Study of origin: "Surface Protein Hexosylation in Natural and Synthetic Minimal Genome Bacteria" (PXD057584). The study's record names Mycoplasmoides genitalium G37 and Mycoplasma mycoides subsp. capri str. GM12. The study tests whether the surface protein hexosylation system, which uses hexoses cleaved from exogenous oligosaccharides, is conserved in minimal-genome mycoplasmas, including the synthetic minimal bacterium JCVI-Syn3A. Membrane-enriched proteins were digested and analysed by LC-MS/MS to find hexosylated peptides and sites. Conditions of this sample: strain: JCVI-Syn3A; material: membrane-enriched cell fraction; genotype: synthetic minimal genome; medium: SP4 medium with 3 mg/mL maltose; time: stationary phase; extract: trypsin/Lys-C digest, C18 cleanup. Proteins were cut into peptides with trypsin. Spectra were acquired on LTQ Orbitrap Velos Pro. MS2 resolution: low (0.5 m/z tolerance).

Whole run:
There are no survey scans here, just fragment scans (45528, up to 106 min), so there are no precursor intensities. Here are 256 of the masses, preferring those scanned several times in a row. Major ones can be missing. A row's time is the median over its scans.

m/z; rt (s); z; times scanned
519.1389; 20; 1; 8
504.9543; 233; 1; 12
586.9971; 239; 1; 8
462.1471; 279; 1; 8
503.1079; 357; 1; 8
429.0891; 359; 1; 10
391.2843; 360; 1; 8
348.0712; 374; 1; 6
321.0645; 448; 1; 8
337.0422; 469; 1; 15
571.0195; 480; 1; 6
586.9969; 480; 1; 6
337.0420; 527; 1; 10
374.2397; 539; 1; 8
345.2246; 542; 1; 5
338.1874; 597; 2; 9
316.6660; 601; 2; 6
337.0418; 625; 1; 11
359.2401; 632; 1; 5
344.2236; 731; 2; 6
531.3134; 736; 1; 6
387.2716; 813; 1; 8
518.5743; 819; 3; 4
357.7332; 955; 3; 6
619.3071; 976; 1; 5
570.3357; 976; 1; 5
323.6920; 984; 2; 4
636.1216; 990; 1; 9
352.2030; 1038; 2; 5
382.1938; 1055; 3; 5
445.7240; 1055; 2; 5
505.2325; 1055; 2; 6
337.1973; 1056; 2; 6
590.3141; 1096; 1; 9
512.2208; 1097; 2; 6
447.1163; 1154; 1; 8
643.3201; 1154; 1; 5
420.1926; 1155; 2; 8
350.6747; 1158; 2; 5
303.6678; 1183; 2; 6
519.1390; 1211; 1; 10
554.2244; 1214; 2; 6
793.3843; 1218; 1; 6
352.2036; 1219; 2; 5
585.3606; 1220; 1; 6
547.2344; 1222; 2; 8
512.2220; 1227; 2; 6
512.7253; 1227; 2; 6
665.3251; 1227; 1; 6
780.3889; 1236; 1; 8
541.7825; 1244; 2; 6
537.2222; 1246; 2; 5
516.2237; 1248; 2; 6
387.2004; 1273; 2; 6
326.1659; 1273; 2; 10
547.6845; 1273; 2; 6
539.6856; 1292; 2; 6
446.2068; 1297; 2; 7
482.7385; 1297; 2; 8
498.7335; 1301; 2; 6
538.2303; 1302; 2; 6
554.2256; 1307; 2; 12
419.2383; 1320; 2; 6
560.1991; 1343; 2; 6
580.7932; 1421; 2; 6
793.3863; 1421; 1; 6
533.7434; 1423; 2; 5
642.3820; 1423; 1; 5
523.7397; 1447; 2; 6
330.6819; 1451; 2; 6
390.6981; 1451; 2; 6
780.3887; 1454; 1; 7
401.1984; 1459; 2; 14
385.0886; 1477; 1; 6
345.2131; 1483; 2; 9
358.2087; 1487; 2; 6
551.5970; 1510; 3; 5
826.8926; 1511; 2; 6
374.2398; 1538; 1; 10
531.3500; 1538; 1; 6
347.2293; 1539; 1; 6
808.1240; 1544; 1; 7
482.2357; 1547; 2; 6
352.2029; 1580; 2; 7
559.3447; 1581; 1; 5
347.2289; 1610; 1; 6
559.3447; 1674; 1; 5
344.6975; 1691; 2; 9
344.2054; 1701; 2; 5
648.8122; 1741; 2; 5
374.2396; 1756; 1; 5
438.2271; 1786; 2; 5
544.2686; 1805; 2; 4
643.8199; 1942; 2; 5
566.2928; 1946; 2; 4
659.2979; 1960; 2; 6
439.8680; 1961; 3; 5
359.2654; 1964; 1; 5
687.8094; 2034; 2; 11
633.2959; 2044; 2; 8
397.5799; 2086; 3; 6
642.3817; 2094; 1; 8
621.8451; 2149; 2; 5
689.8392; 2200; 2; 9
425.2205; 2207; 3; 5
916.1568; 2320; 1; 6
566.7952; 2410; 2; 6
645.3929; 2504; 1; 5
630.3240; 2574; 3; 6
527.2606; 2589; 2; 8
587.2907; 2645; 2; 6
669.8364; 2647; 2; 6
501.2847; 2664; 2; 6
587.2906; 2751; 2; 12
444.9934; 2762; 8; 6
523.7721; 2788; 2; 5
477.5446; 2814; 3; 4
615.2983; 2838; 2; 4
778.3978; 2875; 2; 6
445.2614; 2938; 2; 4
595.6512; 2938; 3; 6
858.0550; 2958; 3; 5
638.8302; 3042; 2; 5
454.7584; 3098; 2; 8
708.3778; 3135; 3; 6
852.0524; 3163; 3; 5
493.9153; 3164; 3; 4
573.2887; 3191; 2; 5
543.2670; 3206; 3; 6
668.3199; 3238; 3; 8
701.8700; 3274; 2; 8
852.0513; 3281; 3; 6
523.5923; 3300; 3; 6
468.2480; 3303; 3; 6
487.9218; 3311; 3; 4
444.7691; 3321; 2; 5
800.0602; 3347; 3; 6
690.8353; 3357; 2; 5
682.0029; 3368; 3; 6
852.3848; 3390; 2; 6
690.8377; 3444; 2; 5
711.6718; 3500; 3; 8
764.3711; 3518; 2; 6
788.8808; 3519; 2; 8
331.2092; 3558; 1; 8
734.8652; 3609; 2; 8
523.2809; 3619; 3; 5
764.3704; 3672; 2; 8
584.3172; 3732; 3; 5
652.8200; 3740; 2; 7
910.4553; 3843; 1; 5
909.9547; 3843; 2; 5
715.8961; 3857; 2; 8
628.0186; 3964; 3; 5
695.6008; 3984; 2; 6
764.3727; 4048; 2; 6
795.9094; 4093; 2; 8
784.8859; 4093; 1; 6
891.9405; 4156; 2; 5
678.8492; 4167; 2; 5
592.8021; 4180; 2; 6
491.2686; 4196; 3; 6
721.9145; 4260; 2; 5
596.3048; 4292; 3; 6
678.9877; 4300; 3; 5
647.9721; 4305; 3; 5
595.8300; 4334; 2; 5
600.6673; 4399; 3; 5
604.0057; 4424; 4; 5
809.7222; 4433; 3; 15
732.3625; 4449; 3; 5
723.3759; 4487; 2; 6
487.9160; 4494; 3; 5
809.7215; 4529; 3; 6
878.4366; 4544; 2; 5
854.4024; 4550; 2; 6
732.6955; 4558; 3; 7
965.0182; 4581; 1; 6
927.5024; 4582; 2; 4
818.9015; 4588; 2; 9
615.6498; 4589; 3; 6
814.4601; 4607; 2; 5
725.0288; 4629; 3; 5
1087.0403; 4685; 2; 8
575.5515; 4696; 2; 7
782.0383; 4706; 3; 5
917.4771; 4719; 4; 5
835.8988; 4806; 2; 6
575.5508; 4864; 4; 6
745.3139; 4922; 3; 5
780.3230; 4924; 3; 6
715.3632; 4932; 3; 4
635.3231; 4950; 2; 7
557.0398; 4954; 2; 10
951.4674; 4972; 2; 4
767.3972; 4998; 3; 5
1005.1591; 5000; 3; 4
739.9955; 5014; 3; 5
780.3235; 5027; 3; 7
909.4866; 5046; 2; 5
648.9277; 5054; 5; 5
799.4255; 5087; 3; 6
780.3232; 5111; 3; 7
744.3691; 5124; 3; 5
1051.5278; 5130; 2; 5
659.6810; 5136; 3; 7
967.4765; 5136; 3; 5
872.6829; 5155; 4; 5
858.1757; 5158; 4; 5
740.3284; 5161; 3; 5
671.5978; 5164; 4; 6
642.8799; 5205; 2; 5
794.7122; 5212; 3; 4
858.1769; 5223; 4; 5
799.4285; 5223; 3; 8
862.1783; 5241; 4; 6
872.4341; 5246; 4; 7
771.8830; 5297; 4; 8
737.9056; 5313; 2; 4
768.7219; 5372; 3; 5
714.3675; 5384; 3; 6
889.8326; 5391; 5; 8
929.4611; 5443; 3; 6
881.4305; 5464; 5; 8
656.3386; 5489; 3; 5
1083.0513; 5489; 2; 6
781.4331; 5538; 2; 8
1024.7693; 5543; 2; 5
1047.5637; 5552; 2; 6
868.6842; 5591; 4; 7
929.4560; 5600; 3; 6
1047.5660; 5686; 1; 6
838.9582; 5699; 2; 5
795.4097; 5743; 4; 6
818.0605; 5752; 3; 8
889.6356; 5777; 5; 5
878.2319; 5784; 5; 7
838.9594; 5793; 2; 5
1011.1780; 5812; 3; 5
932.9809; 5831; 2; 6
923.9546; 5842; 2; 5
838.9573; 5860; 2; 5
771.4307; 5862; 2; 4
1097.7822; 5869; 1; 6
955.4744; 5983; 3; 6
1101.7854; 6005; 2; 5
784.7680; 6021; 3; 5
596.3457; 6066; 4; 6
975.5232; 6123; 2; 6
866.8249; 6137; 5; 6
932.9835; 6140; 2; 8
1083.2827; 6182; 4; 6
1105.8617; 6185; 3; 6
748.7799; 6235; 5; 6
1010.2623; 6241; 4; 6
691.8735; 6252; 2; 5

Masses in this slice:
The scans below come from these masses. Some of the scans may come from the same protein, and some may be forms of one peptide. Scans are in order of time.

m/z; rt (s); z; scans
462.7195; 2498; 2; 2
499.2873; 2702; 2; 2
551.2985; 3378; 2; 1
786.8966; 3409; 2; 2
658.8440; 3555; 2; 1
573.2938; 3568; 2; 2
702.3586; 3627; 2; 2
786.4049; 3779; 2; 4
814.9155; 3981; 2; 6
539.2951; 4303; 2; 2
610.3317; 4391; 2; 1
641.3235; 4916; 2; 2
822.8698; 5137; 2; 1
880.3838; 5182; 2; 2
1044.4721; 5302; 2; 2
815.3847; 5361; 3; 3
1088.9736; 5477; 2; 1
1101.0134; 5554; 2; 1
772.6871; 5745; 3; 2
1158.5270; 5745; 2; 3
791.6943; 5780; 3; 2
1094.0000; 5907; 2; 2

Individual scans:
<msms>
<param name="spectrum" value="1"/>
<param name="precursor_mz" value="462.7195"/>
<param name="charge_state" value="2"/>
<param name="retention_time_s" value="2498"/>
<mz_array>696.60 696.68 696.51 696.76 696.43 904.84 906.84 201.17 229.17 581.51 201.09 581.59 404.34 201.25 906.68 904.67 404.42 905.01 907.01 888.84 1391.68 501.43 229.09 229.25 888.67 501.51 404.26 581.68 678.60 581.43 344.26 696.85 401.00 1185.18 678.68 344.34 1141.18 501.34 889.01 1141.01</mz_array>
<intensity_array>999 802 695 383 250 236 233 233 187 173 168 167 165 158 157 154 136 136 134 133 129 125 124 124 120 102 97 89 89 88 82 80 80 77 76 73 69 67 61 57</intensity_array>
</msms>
Fragment matches:
581.51 → y5
696.60 → y6
229.17 → b2
344.26 → b3
678.60 → y6-H2O
201.17 → a2
Peptide: DLDGTEFK, probability 0.45; none of these, probability 0.55
Source protein: Enolase (eno, Q6MTZ2, Mycoplasma mycoides), if the peptide is right

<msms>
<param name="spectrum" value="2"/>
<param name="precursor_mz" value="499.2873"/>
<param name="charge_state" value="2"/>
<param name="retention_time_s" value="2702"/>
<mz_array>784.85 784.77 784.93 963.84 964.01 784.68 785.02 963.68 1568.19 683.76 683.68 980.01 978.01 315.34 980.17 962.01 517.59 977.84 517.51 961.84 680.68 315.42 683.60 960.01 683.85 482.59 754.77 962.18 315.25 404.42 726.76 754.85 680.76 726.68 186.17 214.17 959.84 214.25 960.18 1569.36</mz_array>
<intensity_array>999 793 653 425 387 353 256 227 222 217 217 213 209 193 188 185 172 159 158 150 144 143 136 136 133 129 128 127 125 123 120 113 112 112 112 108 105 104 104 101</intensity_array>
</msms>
Fragment matches:
315.34 → y3
784.85 → y7
214.17 → b2
683.76 → b6
754.77 → b7
726.76 → a7
Peptide: NVNEIIAPK, probability 0.90
Source protein: Enolase (eno, Q6MTZ2, Mycoplasma mycoides)

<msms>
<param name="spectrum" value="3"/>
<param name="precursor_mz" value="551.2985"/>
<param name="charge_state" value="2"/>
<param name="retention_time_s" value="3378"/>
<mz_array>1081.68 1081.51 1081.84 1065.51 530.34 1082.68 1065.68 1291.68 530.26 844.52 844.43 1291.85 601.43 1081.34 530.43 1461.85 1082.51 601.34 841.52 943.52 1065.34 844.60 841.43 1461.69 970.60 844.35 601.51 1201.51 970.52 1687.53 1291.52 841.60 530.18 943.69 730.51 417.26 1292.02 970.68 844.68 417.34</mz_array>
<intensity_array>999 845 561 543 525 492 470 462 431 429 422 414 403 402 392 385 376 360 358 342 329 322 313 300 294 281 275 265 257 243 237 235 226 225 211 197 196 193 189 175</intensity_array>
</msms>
Fragment matches:
417.26 → y3
530.34 → y4
601.43 → y5
730.51 → y6
844.52 → y7
943.52 → y8
Peptide: TGVNEALELR, probability 0.90
Source protein: Enolase (eno, Q6MTZ2, Mycoplasma mycoides)

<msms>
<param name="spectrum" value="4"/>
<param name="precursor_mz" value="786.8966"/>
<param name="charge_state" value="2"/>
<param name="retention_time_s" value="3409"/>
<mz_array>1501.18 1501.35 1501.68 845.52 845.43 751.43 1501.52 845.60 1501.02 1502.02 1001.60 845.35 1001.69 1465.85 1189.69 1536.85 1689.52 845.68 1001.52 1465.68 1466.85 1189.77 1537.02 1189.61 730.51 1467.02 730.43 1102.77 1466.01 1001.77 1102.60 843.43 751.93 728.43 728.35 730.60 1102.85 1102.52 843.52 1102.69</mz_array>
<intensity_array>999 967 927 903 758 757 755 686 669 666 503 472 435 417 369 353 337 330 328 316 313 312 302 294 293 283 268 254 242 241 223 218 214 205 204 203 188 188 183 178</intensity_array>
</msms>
Fragment matches:
730.51 → y6
845.52 → y7
1001.60 → y9
1102.77 → y10
1189.69 → y11
1501.68 → y15
751.43 → y15 2+
728.43 → b9
843.43 → b10
Peptide: APSGASTGVN[Deamidated]EALELR, probability 0.90
Source protein: Enolase (eno, Q6MTZ2, Mycoplasma mycoides)

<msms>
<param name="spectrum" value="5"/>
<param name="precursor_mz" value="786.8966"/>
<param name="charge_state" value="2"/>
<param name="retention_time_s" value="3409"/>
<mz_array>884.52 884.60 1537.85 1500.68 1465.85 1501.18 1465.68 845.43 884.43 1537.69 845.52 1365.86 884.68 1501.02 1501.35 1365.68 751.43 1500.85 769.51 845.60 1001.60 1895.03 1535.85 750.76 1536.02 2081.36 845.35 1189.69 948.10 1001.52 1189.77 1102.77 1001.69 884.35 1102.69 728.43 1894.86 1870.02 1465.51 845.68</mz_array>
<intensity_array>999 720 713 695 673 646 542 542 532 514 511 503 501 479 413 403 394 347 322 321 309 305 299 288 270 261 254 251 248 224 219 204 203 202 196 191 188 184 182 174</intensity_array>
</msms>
Same precursor as scan 4 and at about the same time. The peaks in common include scan 4's b9, y7, y9, y10, y11 and y15 2+.
Fragment matches:
845.43 → y7
1001.60 → y9
1102.77 → y10
1189.69 → y11
751.43 → y15 2+
728.43 → b9
Peptide: APSGASTGVN[Deamidated]EALELR, probability 0.75; none of these, probability 0.25
Source protein: Enolase (eno, Q6MTZ2, Mycoplasma mycoides), if the peptide is right

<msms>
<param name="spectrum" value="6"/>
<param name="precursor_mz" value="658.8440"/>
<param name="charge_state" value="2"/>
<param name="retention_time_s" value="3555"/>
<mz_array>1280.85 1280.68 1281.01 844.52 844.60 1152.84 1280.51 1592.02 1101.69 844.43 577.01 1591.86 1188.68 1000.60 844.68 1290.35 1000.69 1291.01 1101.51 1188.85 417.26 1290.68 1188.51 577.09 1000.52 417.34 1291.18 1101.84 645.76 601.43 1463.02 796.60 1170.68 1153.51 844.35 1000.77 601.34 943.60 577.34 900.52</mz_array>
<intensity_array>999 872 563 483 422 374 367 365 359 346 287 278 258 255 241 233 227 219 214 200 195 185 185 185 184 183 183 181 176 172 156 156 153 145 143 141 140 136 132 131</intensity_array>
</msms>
Relative to scan 3, the neutral mass is about 215.09 Da heavier. Recurring here: that scan's y3, y5, y7 and y8.
Fragment matches:
417.26 → y3
601.43 → y5
844.52 → y7
943.60 → y8
1000.60 → y9
1101.69 → y10
1188.68 → y11
900.52 → b10
1170.68 → y11-H2O
Peptide: GASTGVNEALELR, probability 0.90
Source protein: Enolase (eno, Q6MTZ2, Mycoplasma mycoides)

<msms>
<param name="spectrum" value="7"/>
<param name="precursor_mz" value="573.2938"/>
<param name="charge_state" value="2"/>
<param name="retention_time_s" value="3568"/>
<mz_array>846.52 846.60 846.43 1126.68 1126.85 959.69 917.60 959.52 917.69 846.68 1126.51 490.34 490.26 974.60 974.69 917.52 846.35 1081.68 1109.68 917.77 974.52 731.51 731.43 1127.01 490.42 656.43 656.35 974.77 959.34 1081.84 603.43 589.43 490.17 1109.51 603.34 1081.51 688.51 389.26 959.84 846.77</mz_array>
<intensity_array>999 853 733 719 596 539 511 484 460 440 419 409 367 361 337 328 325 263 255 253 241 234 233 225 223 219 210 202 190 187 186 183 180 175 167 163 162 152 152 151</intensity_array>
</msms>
Fragment matches:
389.26 → y3
490.34 → y4
603.43 → y5
731.51 → y6
846.52 → y7
959.69 → y8
656.43 → b6
Peptide: DALDQLTVDR, probability 0.90
Source protein: Enolase (eno, Q6MTZ2, Mycoplasma mycoides)

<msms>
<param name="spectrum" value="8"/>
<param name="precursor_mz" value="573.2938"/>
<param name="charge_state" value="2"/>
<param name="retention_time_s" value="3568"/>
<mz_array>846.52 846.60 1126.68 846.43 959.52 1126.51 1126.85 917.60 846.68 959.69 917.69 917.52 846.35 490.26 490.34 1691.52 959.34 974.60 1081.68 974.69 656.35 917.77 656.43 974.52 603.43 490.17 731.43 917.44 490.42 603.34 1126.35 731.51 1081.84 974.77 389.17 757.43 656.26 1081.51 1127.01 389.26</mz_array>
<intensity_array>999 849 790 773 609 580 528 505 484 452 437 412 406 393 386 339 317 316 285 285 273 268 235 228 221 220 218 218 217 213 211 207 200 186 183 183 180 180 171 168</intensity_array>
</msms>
The same precursor as scan 7 and at about the same time. The peaks in common include scan 7's b6, y3, y4, y5, y6, y7 and y8.
Fragment matches:
389.17 → y3
490.26 → y4
603.43 → y5
731.43 → y6
846.52 → y7
959.52 → y8
656.35 → b6
757.43 → b7
Peptide: DALDQLTVDR, probability 0.90
Source protein: Enolase (eno, Q6MTZ2, Mycoplasma mycoides)

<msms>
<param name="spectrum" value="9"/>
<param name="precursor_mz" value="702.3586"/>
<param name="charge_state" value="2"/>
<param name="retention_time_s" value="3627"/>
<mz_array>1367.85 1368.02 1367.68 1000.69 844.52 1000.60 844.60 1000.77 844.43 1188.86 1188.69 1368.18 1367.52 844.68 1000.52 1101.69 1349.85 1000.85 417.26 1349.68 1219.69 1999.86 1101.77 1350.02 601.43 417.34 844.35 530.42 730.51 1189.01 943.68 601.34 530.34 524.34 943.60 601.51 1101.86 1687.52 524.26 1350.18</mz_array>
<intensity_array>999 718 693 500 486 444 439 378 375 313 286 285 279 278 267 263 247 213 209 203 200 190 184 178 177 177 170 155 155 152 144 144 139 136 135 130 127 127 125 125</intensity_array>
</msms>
Relative to scan 6, the neutral mass is about 87.03 Da heavier. Recurring here: that scan's y3, y5, y7, y8, y9, y10 and y11.
Fragment matches:
417.26 → y3
530.42 → y4
601.43 → y5
730.51 → y6
844.52 → y7
943.68 → y8
1000.69 → y9
1101.69 → y10
1188.86 → y11
Peptide: SGASTGVNEALELR, probability 0.90
Source protein: Enolase (eno, Q6MTZ2, Mycoplasma mycoides)

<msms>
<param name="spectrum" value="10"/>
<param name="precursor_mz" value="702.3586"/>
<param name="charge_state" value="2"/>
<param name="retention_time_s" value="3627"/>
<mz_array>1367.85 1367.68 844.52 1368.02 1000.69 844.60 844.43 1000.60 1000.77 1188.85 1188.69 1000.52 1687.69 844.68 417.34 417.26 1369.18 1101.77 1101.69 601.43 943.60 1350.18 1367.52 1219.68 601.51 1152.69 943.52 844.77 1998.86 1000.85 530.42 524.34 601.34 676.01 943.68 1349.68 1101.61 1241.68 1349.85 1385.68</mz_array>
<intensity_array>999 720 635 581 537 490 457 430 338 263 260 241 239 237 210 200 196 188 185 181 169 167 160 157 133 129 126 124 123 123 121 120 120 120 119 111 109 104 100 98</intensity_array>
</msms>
Same precursor as scan 9 and at about the same time. The peaks in common include that scan's y3, y4, y5, y7, y8, y9, y10 and y11.
Fragment matches:
417.34 → y3
530.42 → y4
601.43 → y5
844.52 → y7
943.60 → y8
1000.69 → y9
1101.77 → y10
1188.85 → y11
1241.68 → y12-H2O
Peptide: SGASTGVNEALELR, probability 0.90
Source protein: Enolase (eno, Q6MTZ2, Mycoplasma mycoides)

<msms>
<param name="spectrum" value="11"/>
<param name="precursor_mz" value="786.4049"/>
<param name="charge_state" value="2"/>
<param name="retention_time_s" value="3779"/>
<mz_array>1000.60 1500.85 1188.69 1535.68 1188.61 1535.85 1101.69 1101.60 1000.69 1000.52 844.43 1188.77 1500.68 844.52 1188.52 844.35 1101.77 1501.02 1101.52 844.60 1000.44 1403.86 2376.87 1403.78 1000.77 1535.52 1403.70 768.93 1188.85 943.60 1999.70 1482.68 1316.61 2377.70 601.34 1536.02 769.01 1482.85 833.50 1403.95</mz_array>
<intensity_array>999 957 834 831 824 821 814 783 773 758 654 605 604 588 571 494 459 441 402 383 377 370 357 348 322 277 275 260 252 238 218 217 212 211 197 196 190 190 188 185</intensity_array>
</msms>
Relative to scan 9, this peptide measures about 168.09 Da heavier. The peaks in common include scan 9's y5, y7, y8, y9, y10 and y11.
Fragment matches:
601.34 → y5
844.43 → y7
943.60 → y8
1000.60 → y9
1101.69 → y10
1188.69 → y11
1316.61 → y13
1403.86 → y14
1500.85 → y15
1482.68 → y15-H2O
Peptide: APSGASTGVNEALELR, probability 0.99
Source protein: Enolase (eno, Q6MTZ2, Mycoplasma mycoides)

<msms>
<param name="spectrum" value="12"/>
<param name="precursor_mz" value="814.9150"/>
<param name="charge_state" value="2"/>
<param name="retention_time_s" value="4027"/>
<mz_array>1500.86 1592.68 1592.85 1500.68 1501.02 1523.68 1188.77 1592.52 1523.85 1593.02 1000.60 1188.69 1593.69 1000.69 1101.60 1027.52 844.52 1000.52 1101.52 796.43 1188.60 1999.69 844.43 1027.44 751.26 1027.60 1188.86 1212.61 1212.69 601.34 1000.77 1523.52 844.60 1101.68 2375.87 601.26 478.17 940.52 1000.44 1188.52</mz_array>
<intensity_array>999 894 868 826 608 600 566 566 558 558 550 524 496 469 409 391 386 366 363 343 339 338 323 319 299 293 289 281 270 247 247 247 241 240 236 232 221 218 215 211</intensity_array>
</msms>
Fragment matches:
844.52 → y7
1000.60 → y9
1101.60 → y10
1188.77 → y11
1500.86 → y15
751.26 → y15 2+
1212.61 → b13
601.26 → y5 or a7
Peptide: [Carbamidomethyl]-APSGASTGVNEALELR, probability 0.35; none of these, probability 0.65
Source protein: Enolase (eno, Q6MTZ2, Mycoplasma mycoides), if the peptide is right

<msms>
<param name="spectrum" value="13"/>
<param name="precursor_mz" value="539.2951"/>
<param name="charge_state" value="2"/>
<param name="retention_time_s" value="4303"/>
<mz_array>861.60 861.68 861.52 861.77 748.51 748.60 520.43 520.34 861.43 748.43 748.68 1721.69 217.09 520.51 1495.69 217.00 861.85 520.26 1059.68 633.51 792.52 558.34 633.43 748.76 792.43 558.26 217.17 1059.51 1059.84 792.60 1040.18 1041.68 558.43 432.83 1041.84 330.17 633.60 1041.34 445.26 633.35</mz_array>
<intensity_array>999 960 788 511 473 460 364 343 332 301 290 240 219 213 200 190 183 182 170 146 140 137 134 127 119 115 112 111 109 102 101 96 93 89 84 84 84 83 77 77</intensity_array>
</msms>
Fragment matches:
520.43 → y4
633.51 → y5
748.51 → y6
861.60 → y7
217.09 → b2
330.17 → b3
445.26 → b4
558.34 → b5
Peptide: SELDIPLYK, probability 0.99
Source protein: Enolase (eno, Q6MTZ2, Mycoplasma mycoides)

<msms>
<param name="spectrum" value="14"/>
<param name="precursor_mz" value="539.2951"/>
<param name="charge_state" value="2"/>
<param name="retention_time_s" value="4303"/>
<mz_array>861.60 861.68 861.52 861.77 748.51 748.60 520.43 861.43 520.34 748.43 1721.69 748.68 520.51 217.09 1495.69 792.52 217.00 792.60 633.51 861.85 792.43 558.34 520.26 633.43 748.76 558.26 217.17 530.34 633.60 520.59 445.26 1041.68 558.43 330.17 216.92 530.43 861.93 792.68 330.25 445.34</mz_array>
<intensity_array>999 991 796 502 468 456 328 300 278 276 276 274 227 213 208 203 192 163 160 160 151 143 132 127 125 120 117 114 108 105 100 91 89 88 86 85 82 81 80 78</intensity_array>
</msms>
Same precursor as scan 13 and at about the same time. Shared peaks include scan 13's b2, b3, b4, b5, y4, y5, y6 and y7.
Fragment matches:
520.43 → y4
633.51 → y5
748.51 → y6
861.60 → y7
217.09 → b2
330.17 → b3
445.26 → b4
558.34 → b5
530.34 → precursor-H2O 2+
Peptide: SELDIPLYK, probability 0.99
Source protein: Enolase (eno, Q6MTZ2, Mycoplasma mycoides)

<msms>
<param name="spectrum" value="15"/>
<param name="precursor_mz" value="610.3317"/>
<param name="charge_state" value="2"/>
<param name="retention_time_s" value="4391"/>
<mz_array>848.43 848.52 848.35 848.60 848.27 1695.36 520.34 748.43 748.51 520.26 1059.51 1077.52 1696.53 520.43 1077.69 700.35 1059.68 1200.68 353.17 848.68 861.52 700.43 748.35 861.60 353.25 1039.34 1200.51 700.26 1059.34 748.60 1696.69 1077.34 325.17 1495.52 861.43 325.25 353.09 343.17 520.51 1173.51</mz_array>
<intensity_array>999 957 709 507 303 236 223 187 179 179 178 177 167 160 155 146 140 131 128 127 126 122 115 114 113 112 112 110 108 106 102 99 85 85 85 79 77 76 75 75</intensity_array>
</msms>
Relative to scan 13, the neutral mass is about 142.07 Da heavier. The peaks in common include scan 13's y4, y6 and y7. Shifted by that mass: that scan's b5 to 700.35 (b7 here).
Fragment matches:
520.34 → y4
748.43 → y6
861.52 → y7
1077.52 → y9
700.35 → b7
1059.51 → y9-H2O
Peptide: AASELDIPLYK, probability 0.80; none of these, probability 0.20
Source protein: Enolase (eno, Q6MTZ2, Mycoplasma mycoides), if the peptide is right

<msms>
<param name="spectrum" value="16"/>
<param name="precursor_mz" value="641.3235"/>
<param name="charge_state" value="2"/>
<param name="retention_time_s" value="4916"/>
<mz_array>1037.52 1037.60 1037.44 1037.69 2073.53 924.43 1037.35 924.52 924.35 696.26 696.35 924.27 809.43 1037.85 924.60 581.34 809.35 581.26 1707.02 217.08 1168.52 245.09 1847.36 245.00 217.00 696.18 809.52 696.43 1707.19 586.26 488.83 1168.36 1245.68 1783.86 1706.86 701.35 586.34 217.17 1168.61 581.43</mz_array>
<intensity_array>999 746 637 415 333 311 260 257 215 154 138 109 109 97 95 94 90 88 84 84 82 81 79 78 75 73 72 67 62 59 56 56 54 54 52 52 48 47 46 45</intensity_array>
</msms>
Fragment matches:
581.34 → y5
696.26 → y6
809.43 → y7
924.43 → y8
1037.52 → y9
1168.52 → y10
245.09 → b2
586.26 → b5
701.35 → b6
217.08 → a2
Peptide: IMLDLDGTEFK, probability 0.99
Source protein: Enolase (eno, Q6MTZ2, Mycoplasma mycoides)

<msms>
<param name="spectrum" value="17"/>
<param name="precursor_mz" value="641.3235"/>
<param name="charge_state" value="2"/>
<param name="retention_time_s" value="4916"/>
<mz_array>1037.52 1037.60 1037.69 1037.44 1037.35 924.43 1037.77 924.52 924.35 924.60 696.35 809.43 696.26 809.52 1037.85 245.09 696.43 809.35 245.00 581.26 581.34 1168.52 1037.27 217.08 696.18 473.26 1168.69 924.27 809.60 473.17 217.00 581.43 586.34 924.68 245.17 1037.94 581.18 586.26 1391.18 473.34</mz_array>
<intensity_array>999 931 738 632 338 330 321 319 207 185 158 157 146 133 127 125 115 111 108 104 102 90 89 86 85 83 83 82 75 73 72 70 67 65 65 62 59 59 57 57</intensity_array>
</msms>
Same precursor as scan 16 and at about the same time. Shared peaks include that scan's b2, b5, y5, y6, y7, y8, y9 and y10.
Fragment matches:
581.26 → y5
696.35 → y6
809.43 → y7
924.43 → y8
1037.52 → y9
1168.52 → y10
245.09 → b2
473.26 → b4
586.34 → b5
217.08 → a2
Peptide: IMLDLDGTEFK, probability 0.99
Source protein: Enolase (eno, Q6MTZ2, Mycoplasma mycoides)

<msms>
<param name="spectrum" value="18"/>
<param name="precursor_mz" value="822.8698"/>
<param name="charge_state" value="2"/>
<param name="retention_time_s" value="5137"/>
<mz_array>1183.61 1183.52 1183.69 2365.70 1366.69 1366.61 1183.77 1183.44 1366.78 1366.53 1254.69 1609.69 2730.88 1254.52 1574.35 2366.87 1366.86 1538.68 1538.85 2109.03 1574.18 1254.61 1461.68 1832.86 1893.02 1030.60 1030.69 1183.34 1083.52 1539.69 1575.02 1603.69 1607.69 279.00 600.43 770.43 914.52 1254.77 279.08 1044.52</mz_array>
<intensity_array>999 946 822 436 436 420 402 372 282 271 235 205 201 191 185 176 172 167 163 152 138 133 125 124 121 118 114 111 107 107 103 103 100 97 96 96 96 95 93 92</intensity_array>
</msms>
Fragment matches:
1183.61 → y9
1254.69 → y10
Peptide: EGGFAPNFEWAYEK, probability 0.55; none of these, probability 0.45
Source protein: Enolase (eno, Q6MTZ2, Mycoplasma mycoides), if the peptide is right

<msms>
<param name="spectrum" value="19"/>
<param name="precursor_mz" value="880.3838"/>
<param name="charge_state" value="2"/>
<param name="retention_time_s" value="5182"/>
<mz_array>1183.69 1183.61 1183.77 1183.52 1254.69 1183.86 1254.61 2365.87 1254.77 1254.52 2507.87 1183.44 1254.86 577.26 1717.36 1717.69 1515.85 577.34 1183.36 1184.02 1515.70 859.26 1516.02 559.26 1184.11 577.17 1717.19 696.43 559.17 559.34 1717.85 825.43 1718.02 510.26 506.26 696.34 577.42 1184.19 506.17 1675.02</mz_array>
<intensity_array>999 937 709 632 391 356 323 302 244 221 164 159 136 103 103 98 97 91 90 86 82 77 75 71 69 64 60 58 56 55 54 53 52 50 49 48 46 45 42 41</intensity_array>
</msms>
Fragment matches:
510.26 → y4
696.43 → y5
825.43 → y6
1183.69 → y9
1254.69 → y10
1515.85 → y13
506.26 → b5
577.26 → b6
559.26 → b6-H2O
Peptide: DEGGFAPNFEWAYEK, probability 0.90
Source protein: Enolase (eno, Q6MTZ2, Mycoplasma mycoides)

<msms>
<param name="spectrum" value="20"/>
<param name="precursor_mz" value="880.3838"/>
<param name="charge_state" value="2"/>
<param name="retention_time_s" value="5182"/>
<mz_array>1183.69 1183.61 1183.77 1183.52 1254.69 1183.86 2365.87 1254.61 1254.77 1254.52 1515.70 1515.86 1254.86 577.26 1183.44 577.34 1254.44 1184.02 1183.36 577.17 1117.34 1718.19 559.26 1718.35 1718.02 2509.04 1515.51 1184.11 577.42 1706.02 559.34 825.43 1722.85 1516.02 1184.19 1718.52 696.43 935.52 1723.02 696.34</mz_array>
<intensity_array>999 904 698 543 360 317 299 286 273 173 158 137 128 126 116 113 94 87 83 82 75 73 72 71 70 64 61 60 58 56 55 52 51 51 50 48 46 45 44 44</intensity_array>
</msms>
The same precursor as scan 19 and at about the same time. Recurring here: scan 19's b6, y5, y6, y9, y10 and y13.
Fragment matches:
696.43 → y5
825.43 → y6
1183.69 → y9
1254.69 → y10
1515.70 → y13
577.26 → b6
935.52 → b9
559.26 → b6-H2O
Peptide: DEGGFAPNFEWAYEK, probability 0.90
Source protein: Enolase (eno, Q6MTZ2, Mycoplasma mycoides)

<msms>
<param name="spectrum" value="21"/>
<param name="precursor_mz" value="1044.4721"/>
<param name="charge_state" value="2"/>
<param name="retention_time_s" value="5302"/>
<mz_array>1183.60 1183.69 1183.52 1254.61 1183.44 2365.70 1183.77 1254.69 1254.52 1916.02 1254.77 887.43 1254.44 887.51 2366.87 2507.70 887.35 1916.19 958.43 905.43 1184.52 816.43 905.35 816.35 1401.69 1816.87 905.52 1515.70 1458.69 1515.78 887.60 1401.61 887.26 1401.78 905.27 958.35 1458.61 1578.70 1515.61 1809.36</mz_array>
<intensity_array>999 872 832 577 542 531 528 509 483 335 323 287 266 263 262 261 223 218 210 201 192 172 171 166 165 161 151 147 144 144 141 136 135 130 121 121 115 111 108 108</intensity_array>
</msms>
Compared with scan 19, the neutral mass is about 328.18 Da heavier. Recurring here: that scan's y9, y10 and y13. Shifted by that mass: scan 19's b6 to 905.43 (b10 here).
Fragment matches:
1183.60 → y9
1254.61 → y10
1401.69 → y11
1458.69 → y12
1515.70 → y13
1816.87 → y16
1916.02 → y17
958.43 → y17 2+
905.43 → b10
1578.70 → b15
816.43 → b9-H2O
887.43 → b10-H2O
Peptide: TAVGDEGGFAPNFEWAYEK, probability 0.90
Source protein: Enolase (eno, Q6MTZ2, Mycoplasma mycoides)

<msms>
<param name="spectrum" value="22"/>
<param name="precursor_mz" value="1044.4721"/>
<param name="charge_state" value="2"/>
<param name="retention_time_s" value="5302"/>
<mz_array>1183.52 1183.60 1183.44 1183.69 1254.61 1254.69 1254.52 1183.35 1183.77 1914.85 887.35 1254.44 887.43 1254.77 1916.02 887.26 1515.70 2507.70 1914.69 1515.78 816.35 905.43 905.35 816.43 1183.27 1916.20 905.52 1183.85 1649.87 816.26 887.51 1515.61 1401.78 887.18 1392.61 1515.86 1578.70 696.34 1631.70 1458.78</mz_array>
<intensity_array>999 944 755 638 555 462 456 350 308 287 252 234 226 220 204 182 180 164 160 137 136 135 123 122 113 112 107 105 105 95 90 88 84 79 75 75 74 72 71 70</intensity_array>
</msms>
The same precursor as scan 21 and at about the same time. Recurring here: that scan's b10, b15, y9, y10, y11, y12 and y13.
Fragment matches:
696.34 → y5
1183.52 → y9
1254.61 → y10
1401.78 → y11
1458.78 → y12
1515.70 → y13
905.43 → b10
1392.61 → b14
1578.70 → b15
1649.87 → b16
816.35 → b9-H2O
887.35 → b10-H2O
1631.70 → b16-H2O
Peptide: TAVGDEGGFAPNFEWAYEK, probability 0.99
Source protein: Enolase (eno, Q6MTZ2, Mycoplasma mycoides)

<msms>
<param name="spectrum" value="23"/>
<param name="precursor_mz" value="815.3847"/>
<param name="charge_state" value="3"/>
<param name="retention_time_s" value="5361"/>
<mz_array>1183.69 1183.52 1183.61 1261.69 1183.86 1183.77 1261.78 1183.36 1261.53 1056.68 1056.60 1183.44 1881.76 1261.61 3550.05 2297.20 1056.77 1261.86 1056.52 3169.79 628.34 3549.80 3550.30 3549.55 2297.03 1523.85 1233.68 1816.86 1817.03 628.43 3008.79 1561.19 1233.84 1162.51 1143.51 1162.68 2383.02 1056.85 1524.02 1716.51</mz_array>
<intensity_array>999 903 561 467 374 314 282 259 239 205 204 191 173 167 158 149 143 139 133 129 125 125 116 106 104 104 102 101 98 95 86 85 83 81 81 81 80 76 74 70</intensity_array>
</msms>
Relative to scan 21, this peptide measures about 356.20 Da heavier. The peaks in common include that scan's y9 and y16. Shifted by that mass: that scan's b10 to 1261.69 (b13 here).
Fragment matches:
1183.69 → y9
1816.86 → y16
628.34 → b6
1261.69 → b13
1162.68 → a12
1233.68 → a13
Peptide: KDITAVGDEGGFAPNFEWAYEK, probability 0.60; none of these, probability 0.40
Source protein: Enolase (eno, Q6MTZ2, Mycoplasma mycoides), if the peptide is right

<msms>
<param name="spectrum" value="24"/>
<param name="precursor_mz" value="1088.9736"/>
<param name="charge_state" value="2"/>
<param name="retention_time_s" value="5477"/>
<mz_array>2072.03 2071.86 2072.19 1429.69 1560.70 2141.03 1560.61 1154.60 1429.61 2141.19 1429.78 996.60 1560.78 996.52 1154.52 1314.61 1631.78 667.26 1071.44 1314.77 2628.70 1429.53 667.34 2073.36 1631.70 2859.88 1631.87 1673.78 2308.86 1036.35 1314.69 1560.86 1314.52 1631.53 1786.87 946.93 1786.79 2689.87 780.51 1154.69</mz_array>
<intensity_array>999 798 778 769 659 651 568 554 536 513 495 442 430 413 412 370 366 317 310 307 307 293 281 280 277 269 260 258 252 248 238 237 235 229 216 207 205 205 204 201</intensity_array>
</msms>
Fragment matches:
667.26 → y5
780.51 → y6
996.60 → y8
1154.60 → y10
1314.61 → y11
1429.69 → y12
1560.70 → y13
1631.78 → y14
1673.78 → b15
1786.87 → b16
Peptide: DGIM[Oxidation]IAMDC[Carbamidomethyl]ASSELYLEDK, probability 0.98
Source protein: Enolase (eno, Q6MTZ2, Mycoplasma mycoides)

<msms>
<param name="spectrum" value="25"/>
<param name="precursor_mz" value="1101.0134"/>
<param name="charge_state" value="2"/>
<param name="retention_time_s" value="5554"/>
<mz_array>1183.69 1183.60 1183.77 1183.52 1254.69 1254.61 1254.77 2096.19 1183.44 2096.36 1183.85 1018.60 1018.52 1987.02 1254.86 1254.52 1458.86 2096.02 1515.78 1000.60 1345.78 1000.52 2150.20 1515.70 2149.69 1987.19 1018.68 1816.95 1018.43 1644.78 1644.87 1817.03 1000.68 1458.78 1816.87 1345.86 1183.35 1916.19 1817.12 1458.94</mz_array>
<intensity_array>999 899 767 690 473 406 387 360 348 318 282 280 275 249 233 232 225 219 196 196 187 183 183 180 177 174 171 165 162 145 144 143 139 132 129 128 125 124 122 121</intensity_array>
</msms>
Against scan 21, this peptide measures about 113.08 Da heavier. Recurring here: that scan's y9, y10, y12, y13, y16 and y17. Shifted by that mass: that scan's b10 to 1018.60 (b11 here).
Fragment matches:
1183.69 → y9
1254.69 → y10
1458.86 → y12
1515.78 → y13
1644.78 → y14
1816.95 → y16
1916.19 → y17
1987.02 → y18
1018.60 → b11
1000.60 → b11-H2O
Peptide: ITAVGDEGGFAPNFEWAYEK, probability 0.90
Source protein: Enolase (eno, Q6MTZ2, Mycoplasma mycoides)

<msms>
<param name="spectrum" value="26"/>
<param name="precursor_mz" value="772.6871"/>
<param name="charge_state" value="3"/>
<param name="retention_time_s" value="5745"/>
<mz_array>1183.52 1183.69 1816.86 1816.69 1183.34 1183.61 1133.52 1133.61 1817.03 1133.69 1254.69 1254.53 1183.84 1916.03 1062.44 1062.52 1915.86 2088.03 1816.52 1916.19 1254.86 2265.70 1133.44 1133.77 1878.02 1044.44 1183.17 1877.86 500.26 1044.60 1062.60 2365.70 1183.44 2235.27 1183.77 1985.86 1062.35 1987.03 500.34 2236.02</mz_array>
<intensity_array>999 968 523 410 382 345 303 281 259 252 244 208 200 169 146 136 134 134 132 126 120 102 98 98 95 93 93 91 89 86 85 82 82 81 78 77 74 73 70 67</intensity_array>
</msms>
Relative to scan 25, the neutral mass is about 115.03 Da heavier. Shared peaks include scan 25's y9, y10, y16 and y17. Moved by the same mass: scan 25's b11 to 1133.52 (b12 here).
Fragment matches:
1183.52 → y9
1254.69 → y10
1816.86 → y16
1916.03 → y17
2088.03 → y19
500.26 → b5
1062.44 → b11
1133.52 → b12
1878.02 → b18
1044.44 → y19 2+ or b11-H2O
Peptide: DITAVGDEGGFAPNFEWAYEK, probability 0.90
Source protein: Enolase (eno, Q6MTZ2, Mycoplasma mycoides)

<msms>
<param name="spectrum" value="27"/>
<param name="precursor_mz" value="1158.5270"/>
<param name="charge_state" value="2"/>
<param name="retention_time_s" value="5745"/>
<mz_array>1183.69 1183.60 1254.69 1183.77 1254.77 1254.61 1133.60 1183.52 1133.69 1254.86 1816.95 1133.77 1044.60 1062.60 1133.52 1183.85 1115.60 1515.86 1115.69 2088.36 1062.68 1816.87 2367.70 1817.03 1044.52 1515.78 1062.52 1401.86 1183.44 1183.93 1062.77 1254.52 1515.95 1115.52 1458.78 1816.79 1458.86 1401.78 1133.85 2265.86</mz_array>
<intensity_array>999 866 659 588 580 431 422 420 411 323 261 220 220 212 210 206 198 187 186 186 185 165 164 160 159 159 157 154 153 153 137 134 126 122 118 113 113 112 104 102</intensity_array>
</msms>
Same neutral mass as scan 26, at another charge and at about the same time. Shared peaks include that scan's b11, b12, y9, y10 and y16.
Fragment matches:
1183.69 → y9
1254.69 → y10
1401.86 → y11
1458.78 → y12
1515.86 → y13
1816.95 → y16
1062.60 → b11
1133.60 → b12
1115.60 → b12-H2O
1044.52 → b11-H2O or y19 2+
Peptide: DITAVGDEGGFAPNFEWAYEK, probability 0.90
Source protein: Enolase (eno, Q6MTZ2, Mycoplasma mycoides)

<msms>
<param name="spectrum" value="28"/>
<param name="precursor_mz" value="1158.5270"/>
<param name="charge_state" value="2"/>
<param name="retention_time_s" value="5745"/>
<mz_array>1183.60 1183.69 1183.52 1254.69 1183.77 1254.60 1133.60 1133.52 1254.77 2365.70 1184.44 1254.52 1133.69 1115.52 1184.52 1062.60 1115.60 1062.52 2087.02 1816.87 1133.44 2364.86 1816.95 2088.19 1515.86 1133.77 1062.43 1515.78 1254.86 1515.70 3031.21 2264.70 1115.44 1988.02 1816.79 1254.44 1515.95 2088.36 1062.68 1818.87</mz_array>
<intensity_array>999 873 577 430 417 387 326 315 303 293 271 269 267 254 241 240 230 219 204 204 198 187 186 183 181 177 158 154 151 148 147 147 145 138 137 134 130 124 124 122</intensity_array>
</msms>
The same precursor as scan 27 and at about the same time. Recurring here: scan 27's b11, b12, y9, y10, y13 and y16.
Fragment matches:
1183.60 → y9
1254.69 → y10
1515.86 → y13
1816.87 → y16
1062.60 → b11
1133.60 → b12
1115.52 → b12-H2O
Peptide: DITAVGDEGGFAPNFEWAYEK, probability 0.90
Source protein: Enolase (eno, Q6MTZ2, Mycoplasma mycoides)

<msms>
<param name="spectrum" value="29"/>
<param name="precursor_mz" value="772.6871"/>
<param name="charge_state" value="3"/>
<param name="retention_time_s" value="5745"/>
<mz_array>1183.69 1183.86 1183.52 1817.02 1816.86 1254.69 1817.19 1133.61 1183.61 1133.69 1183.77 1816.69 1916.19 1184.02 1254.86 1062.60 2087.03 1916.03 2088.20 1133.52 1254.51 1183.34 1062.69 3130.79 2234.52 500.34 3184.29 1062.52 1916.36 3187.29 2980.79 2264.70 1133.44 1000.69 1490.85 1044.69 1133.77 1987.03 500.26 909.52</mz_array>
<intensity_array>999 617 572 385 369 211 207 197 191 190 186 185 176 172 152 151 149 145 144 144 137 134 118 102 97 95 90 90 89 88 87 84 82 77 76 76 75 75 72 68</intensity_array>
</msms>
Same precursor as scan 26 and at about the same time. Shared peaks include scan 26's b5, b11, b12, y9, y10, y16 and y17.
Fragment matches:
1183.69 → y9
1254.69 → y10
1817.02 → y16
1916.19 → y17
1987.03 → y18
500.34 → b5
1062.60 → b11
1133.61 → b12
Peptide: DITAVGDEGGFAPNFEWAYEK, probability 0.90
Source protein: Enolase (eno, Q6MTZ2, Mycoplasma mycoides)

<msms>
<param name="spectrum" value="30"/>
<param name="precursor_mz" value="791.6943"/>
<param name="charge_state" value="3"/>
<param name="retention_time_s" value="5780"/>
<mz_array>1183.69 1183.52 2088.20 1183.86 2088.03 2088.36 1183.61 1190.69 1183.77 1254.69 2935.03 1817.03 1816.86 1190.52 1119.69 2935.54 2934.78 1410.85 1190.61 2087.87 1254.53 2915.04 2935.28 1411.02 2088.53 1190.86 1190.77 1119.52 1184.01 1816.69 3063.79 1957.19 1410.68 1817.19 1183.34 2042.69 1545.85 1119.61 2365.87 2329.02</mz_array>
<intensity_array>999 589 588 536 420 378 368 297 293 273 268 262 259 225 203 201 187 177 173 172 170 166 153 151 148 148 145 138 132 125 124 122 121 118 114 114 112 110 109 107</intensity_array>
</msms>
Fragment matches: -
Peptide: unknown

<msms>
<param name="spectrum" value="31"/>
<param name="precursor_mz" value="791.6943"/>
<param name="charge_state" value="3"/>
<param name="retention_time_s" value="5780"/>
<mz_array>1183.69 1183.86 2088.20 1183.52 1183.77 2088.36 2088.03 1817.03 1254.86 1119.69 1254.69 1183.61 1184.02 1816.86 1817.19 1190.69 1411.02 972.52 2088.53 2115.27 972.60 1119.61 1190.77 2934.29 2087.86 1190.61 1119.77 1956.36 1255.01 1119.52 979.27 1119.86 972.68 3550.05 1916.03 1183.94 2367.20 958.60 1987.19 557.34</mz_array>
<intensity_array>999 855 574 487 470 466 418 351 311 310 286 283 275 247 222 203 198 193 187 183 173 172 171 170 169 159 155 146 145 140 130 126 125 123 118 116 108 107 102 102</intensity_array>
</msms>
Fragment matches:
1183.69 → y9
1254.86 → y10
1817.03 → y16
1916.03 → y17
958.60 → y17 2+
1987.19 → y18
2088.20 → y19
557.34 → b5
1119.69 → b11
1190.69 → b12
972.52 → y7 or b10
Peptide: [Carbamidomethyl]-DITAVGDEGGFAPNFEWAYEK, probability 0.30; none of these, probability 0.70
Source protein: Enolase (eno, Q6MTZ2, Mycoplasma mycoides), if the peptide is right

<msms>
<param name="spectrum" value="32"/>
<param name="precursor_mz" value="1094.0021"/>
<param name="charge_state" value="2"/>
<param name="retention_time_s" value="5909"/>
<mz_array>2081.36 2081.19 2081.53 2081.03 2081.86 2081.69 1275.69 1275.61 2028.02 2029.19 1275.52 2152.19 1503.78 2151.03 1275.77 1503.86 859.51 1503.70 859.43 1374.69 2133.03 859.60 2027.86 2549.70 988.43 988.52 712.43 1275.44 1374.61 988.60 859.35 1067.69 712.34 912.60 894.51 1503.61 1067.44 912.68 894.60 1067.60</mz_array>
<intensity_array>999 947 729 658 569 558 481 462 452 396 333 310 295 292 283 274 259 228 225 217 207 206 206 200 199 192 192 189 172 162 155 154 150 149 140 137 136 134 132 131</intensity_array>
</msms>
Fragment matches:
712.43 → y7
859.51 → y8
988.43 → y9
1275.69 → y11
1374.69 → y12
1503.78 → y13
912.60 → b9
894.51 → b9-H2O
Peptide: GTPTVEVEVWTEFGGYGC[Carbamidomethyl]AK, probability 0.90
Source protein: Enolase (eno, Q6MTZ2, Mycoplasma mycoides)

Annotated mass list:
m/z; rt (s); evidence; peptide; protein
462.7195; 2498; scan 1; DLDGTEFK (only a guess); eno, if the peptide is right
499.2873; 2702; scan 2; NVNEIIAPK; eno
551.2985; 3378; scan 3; TGVNEALELR; eno
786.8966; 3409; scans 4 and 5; APSGASTGVN[Deamidated]EALELR; eno
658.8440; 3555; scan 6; GASTGVNEALELR; eno
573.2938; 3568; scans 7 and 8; DALDQLTVDR; eno
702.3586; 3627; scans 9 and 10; SGASTGVNEALELR; eno
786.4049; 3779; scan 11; APSGASTGVNEALELR; eno
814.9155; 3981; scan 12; [Carbamidomethyl]-APSGASTGVNEALELR (only a guess); eno, if the peptide is right
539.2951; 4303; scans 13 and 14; SELDIPLYK; eno
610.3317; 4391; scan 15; AASELDIPLYK (uncertain); eno, if the peptide is right
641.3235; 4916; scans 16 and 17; IMLDLDGTEFK; eno
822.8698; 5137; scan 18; EGGFAPNFEWAYEK (uncertain); eno, if the peptide is right
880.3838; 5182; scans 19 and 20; DEGGFAPNFEWAYEK; eno
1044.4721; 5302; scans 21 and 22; TAVGDEGGFAPNFEWAYEK; eno
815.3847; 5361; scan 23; KDITAVGDEGGFAPNFEWAYEK (uncertain); eno, if the peptide is right
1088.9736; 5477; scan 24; DGIM[Oxidation]IAMDC[Carbamidomethyl]ASSELYLEDK; eno
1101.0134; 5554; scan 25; ITAVGDEGGFAPNFEWAYEK; eno
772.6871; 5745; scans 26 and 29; DITAVGDEGGFAPNFEWAYEK; eno
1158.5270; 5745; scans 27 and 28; DITAVGDEGGFAPNFEWAYEK; eno
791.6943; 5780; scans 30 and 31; [Carbamidomethyl]-DITAVGDEGGFAPNFEWAYEK (only a guess); eno, if the peptide is right
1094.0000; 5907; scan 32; GTPTVEVEVWTEFGGYGC[Carbamidomethyl]AK; eno

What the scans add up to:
- Scans 2, 3, 4, 6, 7, 8, 9, 10, 11, 13, 14, 16, 17, 19, 20, 21, 22, 24, 25, 26, 27, 28, 29 and 32: 14 peptides of Enolase (eno, Q6MTZ2, Mycoplasma mycoides). These scans cover residues 17-52, 70-78, 83-103, 124-132, 198-218 and 251-269 of its 451 residues. Scans 1, 5, 12, 15, 18, 23 and 31 may belong here too.